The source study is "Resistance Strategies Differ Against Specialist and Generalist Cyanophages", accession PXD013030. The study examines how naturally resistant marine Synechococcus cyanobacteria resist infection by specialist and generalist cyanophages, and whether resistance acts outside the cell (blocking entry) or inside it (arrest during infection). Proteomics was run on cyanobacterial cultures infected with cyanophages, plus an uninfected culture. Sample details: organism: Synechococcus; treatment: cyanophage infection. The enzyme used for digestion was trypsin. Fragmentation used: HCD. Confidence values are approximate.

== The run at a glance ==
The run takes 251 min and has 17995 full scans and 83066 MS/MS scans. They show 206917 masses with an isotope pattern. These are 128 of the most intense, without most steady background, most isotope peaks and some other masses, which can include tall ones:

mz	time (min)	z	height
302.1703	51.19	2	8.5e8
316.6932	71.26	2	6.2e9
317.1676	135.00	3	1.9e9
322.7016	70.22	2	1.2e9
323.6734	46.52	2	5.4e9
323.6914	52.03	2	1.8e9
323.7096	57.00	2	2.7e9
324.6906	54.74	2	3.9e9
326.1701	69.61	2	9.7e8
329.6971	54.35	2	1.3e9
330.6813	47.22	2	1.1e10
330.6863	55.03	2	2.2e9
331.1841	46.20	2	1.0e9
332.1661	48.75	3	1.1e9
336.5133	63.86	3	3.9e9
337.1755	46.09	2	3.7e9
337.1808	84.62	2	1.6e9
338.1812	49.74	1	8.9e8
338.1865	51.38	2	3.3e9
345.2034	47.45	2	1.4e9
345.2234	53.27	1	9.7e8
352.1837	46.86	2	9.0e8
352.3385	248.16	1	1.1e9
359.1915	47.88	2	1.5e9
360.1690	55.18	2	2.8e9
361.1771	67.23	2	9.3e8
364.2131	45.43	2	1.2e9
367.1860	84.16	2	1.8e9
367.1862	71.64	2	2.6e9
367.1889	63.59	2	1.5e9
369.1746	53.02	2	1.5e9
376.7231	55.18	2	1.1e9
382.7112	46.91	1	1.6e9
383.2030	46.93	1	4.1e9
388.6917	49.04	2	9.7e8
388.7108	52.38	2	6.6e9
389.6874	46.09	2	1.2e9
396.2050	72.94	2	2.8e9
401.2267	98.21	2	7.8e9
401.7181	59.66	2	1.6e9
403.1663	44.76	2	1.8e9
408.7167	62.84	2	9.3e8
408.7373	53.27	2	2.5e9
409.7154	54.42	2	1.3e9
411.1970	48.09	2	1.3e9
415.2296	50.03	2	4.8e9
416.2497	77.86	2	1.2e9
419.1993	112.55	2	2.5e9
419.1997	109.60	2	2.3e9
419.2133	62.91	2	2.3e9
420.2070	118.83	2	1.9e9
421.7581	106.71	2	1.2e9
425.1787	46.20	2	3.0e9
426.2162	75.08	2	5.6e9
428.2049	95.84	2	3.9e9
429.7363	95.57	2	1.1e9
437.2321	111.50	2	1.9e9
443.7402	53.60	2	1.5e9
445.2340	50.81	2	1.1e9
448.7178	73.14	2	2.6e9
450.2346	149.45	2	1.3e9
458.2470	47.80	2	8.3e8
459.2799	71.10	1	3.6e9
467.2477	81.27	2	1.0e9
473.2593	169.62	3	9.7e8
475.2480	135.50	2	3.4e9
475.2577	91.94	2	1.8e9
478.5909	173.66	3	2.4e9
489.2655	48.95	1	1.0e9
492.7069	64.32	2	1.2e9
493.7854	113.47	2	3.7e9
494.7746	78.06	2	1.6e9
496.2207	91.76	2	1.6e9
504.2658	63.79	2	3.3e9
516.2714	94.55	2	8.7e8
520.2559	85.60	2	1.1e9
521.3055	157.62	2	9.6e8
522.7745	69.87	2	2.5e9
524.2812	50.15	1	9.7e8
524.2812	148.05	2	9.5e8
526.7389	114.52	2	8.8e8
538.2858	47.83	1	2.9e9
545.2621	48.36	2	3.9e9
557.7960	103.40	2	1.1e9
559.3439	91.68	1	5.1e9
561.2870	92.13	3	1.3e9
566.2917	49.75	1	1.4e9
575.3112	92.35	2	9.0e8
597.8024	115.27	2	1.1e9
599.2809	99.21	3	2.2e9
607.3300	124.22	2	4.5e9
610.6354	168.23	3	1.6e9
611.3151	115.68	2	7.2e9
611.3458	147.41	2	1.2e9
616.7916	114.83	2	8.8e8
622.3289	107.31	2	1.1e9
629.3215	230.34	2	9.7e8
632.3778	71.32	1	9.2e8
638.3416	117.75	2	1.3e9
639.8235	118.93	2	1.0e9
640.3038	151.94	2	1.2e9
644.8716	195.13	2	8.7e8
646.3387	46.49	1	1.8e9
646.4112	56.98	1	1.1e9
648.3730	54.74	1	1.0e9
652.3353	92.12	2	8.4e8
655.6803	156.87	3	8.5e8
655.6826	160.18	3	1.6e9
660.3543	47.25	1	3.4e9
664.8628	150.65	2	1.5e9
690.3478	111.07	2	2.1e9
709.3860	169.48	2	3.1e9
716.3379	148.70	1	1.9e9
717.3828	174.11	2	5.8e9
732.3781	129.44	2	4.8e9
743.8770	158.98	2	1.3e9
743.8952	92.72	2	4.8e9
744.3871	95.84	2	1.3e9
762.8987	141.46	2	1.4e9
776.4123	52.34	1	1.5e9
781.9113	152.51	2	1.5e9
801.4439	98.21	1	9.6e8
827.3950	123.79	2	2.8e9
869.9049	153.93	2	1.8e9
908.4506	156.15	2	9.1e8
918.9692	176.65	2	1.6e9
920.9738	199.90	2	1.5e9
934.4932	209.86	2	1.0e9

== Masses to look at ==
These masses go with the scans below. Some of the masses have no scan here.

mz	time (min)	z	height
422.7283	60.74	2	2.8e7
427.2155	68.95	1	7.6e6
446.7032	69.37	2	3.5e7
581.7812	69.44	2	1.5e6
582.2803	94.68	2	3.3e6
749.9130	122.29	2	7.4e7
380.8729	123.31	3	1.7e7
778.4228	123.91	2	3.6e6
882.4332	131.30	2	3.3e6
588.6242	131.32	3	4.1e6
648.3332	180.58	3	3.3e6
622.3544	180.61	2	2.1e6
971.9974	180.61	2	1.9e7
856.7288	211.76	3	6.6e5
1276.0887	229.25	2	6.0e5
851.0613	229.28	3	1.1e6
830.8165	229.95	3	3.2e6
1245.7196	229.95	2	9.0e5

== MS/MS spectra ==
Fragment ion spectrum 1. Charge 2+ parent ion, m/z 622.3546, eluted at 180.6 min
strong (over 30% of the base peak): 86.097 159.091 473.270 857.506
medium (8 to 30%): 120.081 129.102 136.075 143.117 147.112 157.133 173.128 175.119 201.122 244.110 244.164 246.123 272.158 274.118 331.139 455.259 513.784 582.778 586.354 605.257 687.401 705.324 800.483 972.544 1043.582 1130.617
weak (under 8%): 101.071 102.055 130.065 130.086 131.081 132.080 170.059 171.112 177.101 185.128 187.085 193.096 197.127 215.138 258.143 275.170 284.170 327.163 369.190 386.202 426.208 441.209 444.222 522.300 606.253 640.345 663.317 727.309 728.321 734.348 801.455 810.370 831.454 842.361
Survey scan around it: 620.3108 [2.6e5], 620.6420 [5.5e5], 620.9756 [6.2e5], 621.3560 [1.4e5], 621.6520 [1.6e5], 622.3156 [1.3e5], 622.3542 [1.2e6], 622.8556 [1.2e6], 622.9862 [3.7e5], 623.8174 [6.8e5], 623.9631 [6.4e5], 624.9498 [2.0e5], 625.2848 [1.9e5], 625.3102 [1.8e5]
Top hit: ISWGLTIPTQK (0.99)
Matched peaks: 147.112: y1, 275.170: y2, 473.270: y4, 586.354: y5, 687.401: y6, 800.483: y7, 857.506: y8, 1043.582: y9, 522.300: y9++, 1130.617: y10, 201.122: b2, 444.222: b4, 129.102: y1-H2O, 130.086: y1-NH3, 258.143: y2-NH3, 455.259: y4-H2O, 513.784: y9-NH3++, 369.190: b3-H2O, 426.208: b4-H2O, 640.345: b6-H2O, 173.128: a2, 143.117: int(GL-CO), 171.112: int(GL), 197.127: int(LT-H2O), 215.138: int(LT), 246.123: int(SW-CO), 272.158: int(GLT), 274.118: int(SW), 327.163: int(PTQ), 331.139: int(SWG), 86.097: imm L/I, 101.071: imm Q, 159.091: imm W

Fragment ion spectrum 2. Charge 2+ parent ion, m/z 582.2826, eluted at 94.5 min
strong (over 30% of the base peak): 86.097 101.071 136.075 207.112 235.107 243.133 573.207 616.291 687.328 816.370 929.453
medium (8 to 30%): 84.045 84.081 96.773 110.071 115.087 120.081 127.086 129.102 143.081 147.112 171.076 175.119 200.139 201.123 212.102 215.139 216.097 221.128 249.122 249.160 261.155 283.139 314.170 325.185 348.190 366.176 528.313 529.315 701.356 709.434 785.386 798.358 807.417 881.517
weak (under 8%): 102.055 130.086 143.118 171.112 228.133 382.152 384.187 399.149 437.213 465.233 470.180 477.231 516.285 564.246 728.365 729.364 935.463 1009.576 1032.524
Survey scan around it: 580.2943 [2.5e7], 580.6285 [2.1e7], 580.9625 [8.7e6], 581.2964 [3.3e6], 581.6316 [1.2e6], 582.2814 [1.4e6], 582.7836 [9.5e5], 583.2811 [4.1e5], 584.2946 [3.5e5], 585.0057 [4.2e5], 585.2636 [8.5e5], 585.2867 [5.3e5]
Top hit: AYIEAPGDEAK (0.99)
Matched peaks: 147.112: y1, 616.291: y6, 687.328: y7, 816.370: y8, 929.453: y9, 465.233: y9++, 235.107: b2, 348.190: b3, 477.231: b4, 129.102: y1-H2O, 130.086: y1-NH3, 200.139: y2-H2O, 201.123: y2-NH3, 798.358: y8-H2O, 207.112: a2, 215.139: int(IE-CO), 243.133: int(IE), 314.170: int(IEA), 399.149: int(PGDE), 84.045: imm E-H2O, 84.081: imm K-NH3, 86.097: imm L/I, 102.055: imm E, 136.075: imm Y

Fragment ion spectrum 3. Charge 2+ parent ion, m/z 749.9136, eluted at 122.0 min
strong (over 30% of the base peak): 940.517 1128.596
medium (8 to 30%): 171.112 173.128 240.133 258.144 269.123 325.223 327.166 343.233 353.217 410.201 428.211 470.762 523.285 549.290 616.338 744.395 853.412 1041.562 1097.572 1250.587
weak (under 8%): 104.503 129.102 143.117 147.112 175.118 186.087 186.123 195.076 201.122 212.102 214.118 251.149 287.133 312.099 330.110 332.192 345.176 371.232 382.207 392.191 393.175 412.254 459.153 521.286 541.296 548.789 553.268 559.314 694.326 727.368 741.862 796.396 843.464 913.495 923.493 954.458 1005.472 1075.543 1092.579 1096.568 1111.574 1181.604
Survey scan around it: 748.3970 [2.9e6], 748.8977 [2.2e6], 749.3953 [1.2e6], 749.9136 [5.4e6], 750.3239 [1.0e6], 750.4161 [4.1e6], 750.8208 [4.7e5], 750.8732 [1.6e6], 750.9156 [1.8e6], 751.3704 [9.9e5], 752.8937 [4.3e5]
Top hit: LGSVTTPVQGNLNAK (0.99)
Matched peaks: 147.112: y1, 332.192: y3, 616.338: y6, 744.395: y7, 843.464: y8, 470.762: y9++, 1041.562: y10, 521.286: y10++, 171.112: b2, 258.144: b3, 129.102: y1-H2O, 201.122: y2-NH3, 727.368: y7-NH3, 240.133: b3-H2O, 541.296: b6-H2O, 143.117: a2, 186.087: int(QG), 345.176: int(GSVT), 382.207: int(PVQG)

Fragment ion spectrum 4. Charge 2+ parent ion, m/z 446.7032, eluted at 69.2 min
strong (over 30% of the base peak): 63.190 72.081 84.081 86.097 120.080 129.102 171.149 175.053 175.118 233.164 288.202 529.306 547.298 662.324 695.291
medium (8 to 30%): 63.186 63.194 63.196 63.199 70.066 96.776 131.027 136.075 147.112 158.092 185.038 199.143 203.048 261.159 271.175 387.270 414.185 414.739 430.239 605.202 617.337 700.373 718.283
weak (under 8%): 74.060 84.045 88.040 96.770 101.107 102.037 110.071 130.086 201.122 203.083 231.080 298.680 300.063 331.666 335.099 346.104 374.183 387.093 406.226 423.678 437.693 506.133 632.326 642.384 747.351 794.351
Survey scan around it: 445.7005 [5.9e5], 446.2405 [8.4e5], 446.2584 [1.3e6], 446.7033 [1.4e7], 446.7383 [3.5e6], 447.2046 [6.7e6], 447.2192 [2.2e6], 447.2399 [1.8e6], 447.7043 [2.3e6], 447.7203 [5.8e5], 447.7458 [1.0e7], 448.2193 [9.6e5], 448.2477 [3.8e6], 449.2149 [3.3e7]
Top hit: [+42.0106]-MGDC[+57.0215]LVR (0.75); [+42.0106]-MGDC[+57.0215]VLR (0.10)
These differ by one swap of neighbours.
Matched peaks for the first candidate: 175.118: y1, 387.270: y3, 547.298: y4, 662.324: y5, 331.666: y5++, 231.080: b2, 346.104: b3, 506.133: b4, 718.283: b6, 158.092: y1-NH3, 203.083: a2, 437.693: parent-H2O++, 72.081: imm V, 86.097: imm L/I, 88.040: imm D

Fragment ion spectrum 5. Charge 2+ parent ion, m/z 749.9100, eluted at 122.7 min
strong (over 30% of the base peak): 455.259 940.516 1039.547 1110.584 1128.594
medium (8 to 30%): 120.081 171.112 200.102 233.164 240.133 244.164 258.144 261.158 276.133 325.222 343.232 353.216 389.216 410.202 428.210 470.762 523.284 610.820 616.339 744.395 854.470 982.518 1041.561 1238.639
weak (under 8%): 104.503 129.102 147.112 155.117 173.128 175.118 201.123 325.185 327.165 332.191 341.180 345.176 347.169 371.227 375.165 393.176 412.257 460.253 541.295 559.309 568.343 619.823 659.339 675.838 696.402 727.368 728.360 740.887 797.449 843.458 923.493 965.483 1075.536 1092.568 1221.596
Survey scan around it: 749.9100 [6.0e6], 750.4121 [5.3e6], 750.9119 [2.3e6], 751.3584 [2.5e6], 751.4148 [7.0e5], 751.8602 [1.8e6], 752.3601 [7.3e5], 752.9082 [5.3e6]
The same precursor as scan 3. Recurring here: scan 3's b3, y1, y3, y6, y7, y8, y9++ and y10.
Top hit: LGSVTTPVQGNLNAK (0.99)
Matched peaks: 147.112: y1, 332.191: y3, 616.339: y6, 744.395: y7, 843.458: y8, 470.762: y9++, 1041.561: y10, 171.112: b2, 258.144: b3, 559.309: b6, 940.516: b10, 129.102: y1-H2O, 201.123: y2-NH3, 727.368: y7-NH3, 240.133: b3-H2O, 541.295: b6-H2O, 325.185: int(PVQ), 345.176: int(GSVT)

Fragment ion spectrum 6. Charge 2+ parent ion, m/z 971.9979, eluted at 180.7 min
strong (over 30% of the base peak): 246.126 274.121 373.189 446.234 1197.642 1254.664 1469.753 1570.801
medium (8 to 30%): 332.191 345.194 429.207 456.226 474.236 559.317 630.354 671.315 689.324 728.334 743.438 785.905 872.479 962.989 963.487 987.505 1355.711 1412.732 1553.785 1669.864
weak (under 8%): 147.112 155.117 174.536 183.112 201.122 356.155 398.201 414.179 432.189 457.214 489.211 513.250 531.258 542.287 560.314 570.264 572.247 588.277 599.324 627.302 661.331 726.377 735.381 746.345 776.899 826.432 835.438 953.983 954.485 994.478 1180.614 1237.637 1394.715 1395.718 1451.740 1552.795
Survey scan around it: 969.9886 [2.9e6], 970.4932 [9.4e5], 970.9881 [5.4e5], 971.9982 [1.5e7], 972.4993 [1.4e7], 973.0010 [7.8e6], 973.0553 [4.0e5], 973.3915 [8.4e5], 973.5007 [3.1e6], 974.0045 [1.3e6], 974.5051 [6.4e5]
Top hit: C[+57.0215]LVTGGTGPLDELAINGQK (0.99)
Matched peaks: 147.112: y1, 332.191: y3, 446.234: y4, 559.317: y5, 630.354: y6, 743.438: y7, 872.479: y8, 987.505: y9, 1197.642: y11, 599.324: y11++, 1254.664: y12, 1355.711: y13, 1412.732: y14, 1469.753: y15, 735.381: y15++, 1570.801: y16, 785.905: y16++, 1669.864: y17, 835.438: y17++, 274.121: b2, 373.189: b3, 474.236: b4, 531.258: b5, 588.277: b6, 689.324: b7, 746.345: b8, 429.207: y4-NH3, 542.287: y5-NH3, 1180.614: y11-NH3, 1237.637: y12-NH3, 1394.715: y14-H2O, 1451.740: y15-H2O, 726.377: y15-H2O++, 1552.795: y16-H2O, 1553.785: y16-NH3, 776.899: y16-H2O++, 826.432: y17-H2O++, 456.226: b4-H2O, 513.250: b5-H2O, 570.264: b6-H2O, 671.315: b7-H2O, 728.334: b8-H2O, 246.126: a2, 345.194: a3, 661.331: a7, 962.989: parent-H2O++, 963.487: parent-NH3++, 183.112: int(VT-H2O), 201.122: int(VT), 1395.718: y14-H2O isotope

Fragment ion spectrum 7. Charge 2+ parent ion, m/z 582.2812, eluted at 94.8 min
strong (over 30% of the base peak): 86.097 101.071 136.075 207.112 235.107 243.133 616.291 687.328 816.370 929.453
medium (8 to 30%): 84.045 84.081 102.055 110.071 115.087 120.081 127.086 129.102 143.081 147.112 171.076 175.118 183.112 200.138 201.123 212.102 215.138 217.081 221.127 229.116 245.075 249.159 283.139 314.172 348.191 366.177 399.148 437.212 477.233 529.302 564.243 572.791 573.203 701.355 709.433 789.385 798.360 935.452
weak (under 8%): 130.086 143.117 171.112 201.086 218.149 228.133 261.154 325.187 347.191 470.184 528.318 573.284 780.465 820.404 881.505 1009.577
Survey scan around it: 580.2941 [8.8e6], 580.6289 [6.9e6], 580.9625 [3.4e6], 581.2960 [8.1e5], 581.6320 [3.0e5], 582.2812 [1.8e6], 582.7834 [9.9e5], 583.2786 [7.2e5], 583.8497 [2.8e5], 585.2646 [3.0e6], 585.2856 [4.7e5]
Same precursor as scan 2 and at about the same time. The peaks in common include scan 2's b2, b3, b4, y1, y6, y7, y8 and y9.
Top hit: AYIEAPGDEAK (0.99)
Matched peaks: 147.112: y1, 218.149: y2, 347.191: y3, 616.291: y6, 687.328: y7, 816.370: y8, 929.453: y9, 235.107: b2, 348.191: b3, 477.233: b4, 129.102: y1-H2O, 130.086: y1-NH3, 200.138: y2-H2O, 201.123: y2-NH3, 798.360: y8-H2O, 207.112: a2, 201.086: int(EA), 215.138: int(IE-CO), 217.081: int(DE-CO), 243.133: int(IE), 245.075: int(DE), 314.172: int(IEA), 399.148: int(PGDE), 470.184: int(PGDEA), 84.045: imm E-H2O, 84.081: imm K-NH3, 86.097: imm L/I, 102.055: imm E, 136.075: imm Y

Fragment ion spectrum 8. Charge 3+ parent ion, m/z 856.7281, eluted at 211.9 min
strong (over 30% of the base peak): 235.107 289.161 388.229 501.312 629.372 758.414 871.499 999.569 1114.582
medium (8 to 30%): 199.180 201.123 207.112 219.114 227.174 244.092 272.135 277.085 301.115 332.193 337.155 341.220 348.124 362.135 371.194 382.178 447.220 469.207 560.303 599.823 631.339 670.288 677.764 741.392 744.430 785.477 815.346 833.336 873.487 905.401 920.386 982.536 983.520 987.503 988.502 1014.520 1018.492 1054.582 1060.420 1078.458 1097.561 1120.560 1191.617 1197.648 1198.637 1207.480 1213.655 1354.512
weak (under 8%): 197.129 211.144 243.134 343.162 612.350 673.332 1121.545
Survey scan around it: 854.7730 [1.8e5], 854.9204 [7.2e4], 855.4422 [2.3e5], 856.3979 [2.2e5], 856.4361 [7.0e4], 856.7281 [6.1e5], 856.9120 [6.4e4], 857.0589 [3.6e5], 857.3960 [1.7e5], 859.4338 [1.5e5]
Top hit: YAFSGGSYSSAEM[+15.9949]VDQLEQLVNR with an M+1 precursor (0.99)
Matched peaks: 289.161: y2, 388.229: y3, 501.312: y4, 629.372: y5, 758.414: y6, 871.499: y7, 999.569: y8, 1114.582: y9, 1213.655: y10, 235.107: b2, 382.178: b3, 469.207: b4, 670.288: b7, 833.336: b8, 920.386: b9, 1078.458: b11, 1207.480: b12, 1354.512: b13, 272.135: y2-NH3, 612.350: y5-NH3, 741.392: y6-NH3, 371.194: y6-NH3++, 982.536: y8-NH3, 1097.561: y9-NH3, 815.346: b8-H2O, 1060.420: b11-H2O, 207.112: a2, 219.114: int(AF), 243.134: int(LE), 244.092: int(DQ), 277.085: int(EM[+15.9949]), 341.220: int(QLV), 343.162: int(VDQ), 348.124: int(AEM[+15.9949]), 362.135: int(M[+15.9949]VD)

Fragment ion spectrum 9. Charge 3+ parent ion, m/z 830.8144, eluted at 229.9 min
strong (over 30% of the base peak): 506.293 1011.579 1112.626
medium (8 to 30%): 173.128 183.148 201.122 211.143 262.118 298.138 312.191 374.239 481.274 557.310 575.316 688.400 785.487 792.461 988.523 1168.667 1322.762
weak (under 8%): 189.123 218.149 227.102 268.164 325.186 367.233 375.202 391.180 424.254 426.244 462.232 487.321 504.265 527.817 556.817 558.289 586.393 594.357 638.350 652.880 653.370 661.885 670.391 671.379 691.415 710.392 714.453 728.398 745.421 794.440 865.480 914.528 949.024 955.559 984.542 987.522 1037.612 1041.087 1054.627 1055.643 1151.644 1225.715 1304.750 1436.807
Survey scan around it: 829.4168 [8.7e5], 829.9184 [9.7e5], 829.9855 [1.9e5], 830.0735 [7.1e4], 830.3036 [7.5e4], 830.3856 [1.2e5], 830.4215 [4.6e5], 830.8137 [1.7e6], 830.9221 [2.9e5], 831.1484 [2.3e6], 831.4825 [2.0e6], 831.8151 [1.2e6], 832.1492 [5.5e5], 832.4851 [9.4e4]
Top hit: TVFNLLGPLVNPLTPEAQVLGVAK (0.99)
Matched peaks: 218.149: y2, 374.239: y4, 487.321: y5, 586.393: y6, 714.453: y7, 785.487: y8, 914.528: y9, 1011.579: y10, 506.293: y10++, 1112.626: y11, 556.817: y11++, 1225.715: y12, 1322.762: y13, 661.885: y13++, 1436.807: y14, 201.122: b2, 462.232: b4, 575.316: b5, 688.400: b6, 745.421: b7, 955.559: b9, 1054.627: b10, 1168.667: b11, 1304.750: y13-H2O, 652.880: y13-H2O++, 653.370: y13-NH3++, 710.392: y14-NH3++, 557.310: b5-H2O, 558.289: b5-NH3, 670.391: b6-H2O, 671.379: b6-NH3, 728.398: b7-NH3, 1151.644: b11-NH3, 173.128: a2, 183.148: int(PL-CO), 211.143: int(PL), 227.102: int(PE), 262.118: int(FN), 268.164: int(LGP), 298.138: int(PEA), 312.191: int(PLT), 325.186: int(NPL), 367.233: int(GPLV), 375.202: int(FNL), 424.254: int(PLVN), 638.350: int(PEAQVL)

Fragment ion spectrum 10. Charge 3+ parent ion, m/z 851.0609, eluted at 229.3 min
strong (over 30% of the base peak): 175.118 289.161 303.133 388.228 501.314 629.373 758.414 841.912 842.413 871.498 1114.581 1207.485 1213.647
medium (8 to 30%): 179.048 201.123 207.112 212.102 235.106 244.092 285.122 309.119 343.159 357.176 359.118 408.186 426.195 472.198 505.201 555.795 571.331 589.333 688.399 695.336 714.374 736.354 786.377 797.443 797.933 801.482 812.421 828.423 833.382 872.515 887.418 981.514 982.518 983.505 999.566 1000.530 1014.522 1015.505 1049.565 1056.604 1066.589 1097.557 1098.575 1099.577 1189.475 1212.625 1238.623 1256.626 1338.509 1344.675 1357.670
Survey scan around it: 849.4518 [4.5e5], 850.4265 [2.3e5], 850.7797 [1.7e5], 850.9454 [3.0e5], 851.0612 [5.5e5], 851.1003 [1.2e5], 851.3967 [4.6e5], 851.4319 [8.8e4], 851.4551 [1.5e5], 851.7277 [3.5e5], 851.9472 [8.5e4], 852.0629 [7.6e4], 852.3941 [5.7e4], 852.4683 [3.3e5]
Top hit: YAFSGGSYSSAEMVDQLEQLVNR (0.99)
Matched peaks: 175.118: y1, 289.161: y2, 388.228: y3, 501.314: y4, 629.373: y5, 758.414: y6, 871.498: y7, 999.566: y8, 1114.581: y9, 1213.647: y10, 1344.675: y11, 235.106: b2, 1207.485: b12, 982.518: y8-NH3, 1097.557: y9-NH3, 1189.475: b12-H2O, 207.112: a2, 244.092: int(DQ), 343.159: int(VDQ), 357.176: int(DQL)

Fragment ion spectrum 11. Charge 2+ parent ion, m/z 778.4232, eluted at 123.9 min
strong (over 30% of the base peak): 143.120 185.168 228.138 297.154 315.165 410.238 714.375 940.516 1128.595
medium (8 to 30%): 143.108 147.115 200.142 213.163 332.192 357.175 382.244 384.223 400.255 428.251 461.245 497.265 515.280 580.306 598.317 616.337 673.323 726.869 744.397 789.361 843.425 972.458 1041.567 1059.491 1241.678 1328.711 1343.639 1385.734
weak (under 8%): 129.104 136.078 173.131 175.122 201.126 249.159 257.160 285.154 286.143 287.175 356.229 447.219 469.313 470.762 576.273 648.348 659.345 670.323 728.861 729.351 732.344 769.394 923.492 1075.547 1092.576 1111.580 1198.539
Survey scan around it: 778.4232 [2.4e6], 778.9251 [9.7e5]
Against scan 3, the neutral mass is about 57.02 Da heavier. Recurring here: that scan's y3, y7, y9++ and y10. Moved by the same mass: that scan's b3 to 315.165.
Top hit: [+57.0215]-LGSVTTPVQGNLNAK (0.85)
Matched peaks: 332.192: y3, 744.397: y7, 470.762: y9++, 1041.567: y10, 1241.678: y12, 1328.711: y13, 1385.734: y14, 315.165: b3, 515.280: b5, 940.516: b9, 1111.580: b11, 428.251: y4-NH3, 297.154: b3-H2O, 497.265: b5-H2O, 598.317: b6-H2O, 287.175: a3, 285.154: int(VQG)

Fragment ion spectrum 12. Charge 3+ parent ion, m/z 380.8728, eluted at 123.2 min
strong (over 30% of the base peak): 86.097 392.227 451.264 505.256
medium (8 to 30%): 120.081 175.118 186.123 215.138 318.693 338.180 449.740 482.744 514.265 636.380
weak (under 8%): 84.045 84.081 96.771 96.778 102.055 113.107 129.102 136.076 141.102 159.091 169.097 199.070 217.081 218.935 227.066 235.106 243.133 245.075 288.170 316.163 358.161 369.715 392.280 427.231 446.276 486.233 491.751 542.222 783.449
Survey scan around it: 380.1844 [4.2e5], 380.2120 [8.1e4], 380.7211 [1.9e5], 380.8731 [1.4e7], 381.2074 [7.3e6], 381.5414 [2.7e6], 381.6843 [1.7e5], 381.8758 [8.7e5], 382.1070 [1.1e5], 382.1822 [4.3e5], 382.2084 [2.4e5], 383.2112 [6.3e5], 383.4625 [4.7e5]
Top hit: IEDFK[+57.0215]IYR (0.90)
Matched peaks: 175.118: y1, 338.180: y2, 451.264: y3, 636.380: y4, 318.693: y4++, 783.449: y5, 392.227: y5++, 449.740: y6++, 514.265: y7++, 243.133: b2, 358.161: b3, 505.256: y7-H2O++, 215.138: a2, 217.081: int(ED-CO), 227.066: int(ED-H2O), 245.075: int(ED), 446.276: int(FK[+57.0215]I), 84.045: imm E-H2O, 86.097: imm L/I, 102.055: imm E, 120.081: imm F, 136.076: imm Y

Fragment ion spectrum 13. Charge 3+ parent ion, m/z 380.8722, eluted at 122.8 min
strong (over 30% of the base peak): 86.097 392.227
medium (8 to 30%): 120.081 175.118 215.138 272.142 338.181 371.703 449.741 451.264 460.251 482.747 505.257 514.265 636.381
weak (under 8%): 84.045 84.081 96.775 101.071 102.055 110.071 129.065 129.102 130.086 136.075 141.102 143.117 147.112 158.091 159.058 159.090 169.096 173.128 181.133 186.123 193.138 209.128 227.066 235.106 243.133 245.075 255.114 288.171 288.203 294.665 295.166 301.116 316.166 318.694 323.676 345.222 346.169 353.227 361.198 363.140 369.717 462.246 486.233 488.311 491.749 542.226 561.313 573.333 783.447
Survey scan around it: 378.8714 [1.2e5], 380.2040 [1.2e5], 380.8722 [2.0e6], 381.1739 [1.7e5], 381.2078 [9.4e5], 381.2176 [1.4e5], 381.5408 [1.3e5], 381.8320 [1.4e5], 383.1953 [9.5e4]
The same precursor as scan 12 and at about the same time. Shared peaks include that scan's y2, y3, y4, y4++, y5, y5++, y6++ and y7++.
Top hit: IEDFK[+57.0215]IYR (0.90)
Matched peaks: 175.118: y1, 338.181: y2, 451.264: y3, 636.381: y4, 318.694: y4++, 783.447: y5, 392.227: y5++, 449.741: y6++, 514.265: y7++, 243.133: b2, 158.091: y1-NH3, 505.257: y7-H2O++, 215.138: a2, 227.066: int(ED-H2O), 245.075: int(ED), 84.045: imm E-H2O, 86.097: imm L/I, 102.055: imm E, 120.081: imm F, 136.075: imm Y

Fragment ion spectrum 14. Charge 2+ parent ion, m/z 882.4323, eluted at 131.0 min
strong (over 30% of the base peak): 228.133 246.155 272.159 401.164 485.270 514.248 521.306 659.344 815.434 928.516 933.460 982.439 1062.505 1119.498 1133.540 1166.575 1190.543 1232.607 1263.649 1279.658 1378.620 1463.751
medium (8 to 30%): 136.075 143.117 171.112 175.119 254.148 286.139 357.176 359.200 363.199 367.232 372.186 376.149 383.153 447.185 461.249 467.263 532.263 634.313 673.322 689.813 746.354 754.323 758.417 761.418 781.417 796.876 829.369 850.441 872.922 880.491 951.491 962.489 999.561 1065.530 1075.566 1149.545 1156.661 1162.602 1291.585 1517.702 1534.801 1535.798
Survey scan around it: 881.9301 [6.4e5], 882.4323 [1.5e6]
Top hit: DTTTIVAEGN[+0.9840]EVAVSTR (0.90)
Matched peaks: 175.119: y1, 363.199: y3, 761.418: y7, 933.460: y9, 1062.505: y10, 1133.540: y11, 1232.607: y12, 532.263: b5, 401.164: b4-H2O, 514.248: b5-H2O, 357.176: int(VAEG)

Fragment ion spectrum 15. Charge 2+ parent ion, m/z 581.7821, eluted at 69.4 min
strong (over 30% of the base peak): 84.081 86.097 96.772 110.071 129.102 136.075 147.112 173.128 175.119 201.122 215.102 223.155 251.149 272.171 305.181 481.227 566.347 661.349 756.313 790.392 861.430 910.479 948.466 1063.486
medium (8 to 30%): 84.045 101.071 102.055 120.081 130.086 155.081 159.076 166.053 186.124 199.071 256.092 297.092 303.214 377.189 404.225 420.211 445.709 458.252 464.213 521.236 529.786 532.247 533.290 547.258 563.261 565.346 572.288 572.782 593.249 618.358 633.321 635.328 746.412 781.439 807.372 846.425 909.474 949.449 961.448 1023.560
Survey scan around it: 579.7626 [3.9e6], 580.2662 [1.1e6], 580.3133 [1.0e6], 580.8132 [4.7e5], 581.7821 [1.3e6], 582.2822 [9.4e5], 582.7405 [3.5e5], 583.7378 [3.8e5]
Top hit: no confident match

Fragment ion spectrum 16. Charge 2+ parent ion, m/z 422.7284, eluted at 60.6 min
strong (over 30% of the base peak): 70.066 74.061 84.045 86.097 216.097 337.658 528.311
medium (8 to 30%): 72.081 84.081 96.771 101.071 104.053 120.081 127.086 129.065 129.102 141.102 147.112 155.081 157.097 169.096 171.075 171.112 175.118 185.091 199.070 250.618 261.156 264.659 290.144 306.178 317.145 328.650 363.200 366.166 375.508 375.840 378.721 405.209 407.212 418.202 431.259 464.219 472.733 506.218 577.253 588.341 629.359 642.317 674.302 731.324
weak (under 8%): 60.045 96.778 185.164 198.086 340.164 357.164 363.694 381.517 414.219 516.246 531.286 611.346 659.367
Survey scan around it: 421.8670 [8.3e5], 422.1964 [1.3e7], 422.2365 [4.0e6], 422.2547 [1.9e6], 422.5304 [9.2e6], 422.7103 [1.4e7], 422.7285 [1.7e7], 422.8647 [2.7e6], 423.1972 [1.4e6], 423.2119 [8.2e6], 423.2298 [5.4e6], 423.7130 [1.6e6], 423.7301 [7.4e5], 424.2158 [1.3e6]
Top hit: TNTPGLGGK (0.99)
Matched peaks: 147.112: y1, 261.156: y3, 431.259: y5, 528.311: y6, 264.659: y6++, 629.359: y7, 216.097: b2, 317.145: b3, 129.102: y1-H2O, 611.346: y7-H2O, 306.178: y7-H2O++, 363.200: y8-H2O++, 363.694: y8-NH3++, 198.086: b2-H2O, 199.070: b2-NH3, 74.061: a1, 414.219: parent-NH3++, 70.066: imm P, 84.081: imm K-NH3, 86.097: imm L/I

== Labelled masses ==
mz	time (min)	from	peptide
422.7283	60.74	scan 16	TNTPGLGGK
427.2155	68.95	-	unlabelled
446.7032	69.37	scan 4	[+42.0106]-MGDC[+57.0215]LVR (uncertain)
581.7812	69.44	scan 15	unlabelled
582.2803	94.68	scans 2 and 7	AYIEAPGDEAK
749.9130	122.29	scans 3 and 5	LGSVTTPVQGNLNAK
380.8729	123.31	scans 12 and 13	IEDFK[+57.0215]IYR
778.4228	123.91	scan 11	[+57.0215]-LGSVTTPVQGNLNAK
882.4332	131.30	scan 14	DTTTIVAEGN[+0.9840]EVAVSTR
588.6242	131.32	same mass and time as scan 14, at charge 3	DTTTIVAEGN[+0.9840]EVAVSTR
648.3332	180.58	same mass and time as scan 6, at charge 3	C[+57.0215]LVTGGTGPLDELAINGQK
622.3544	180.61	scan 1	ISWGLTIPTQK
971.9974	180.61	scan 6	C[+57.0215]LVTGGTGPLDELAINGQK
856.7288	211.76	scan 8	YAFSGGSYSSAEM[+15.9949]VDQLEQLVNR with an M+1 precursor
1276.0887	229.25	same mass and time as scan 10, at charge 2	YAFSGGSYSSAEMVDQLEQLVNR
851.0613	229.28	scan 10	YAFSGGSYSSAEMVDQLEQLVNR
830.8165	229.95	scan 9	TVFNLLGPLVNPLTPEAQVLGVAK
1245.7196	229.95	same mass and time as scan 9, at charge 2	TVFNLLGPLVNPLTPEAQVLGVAK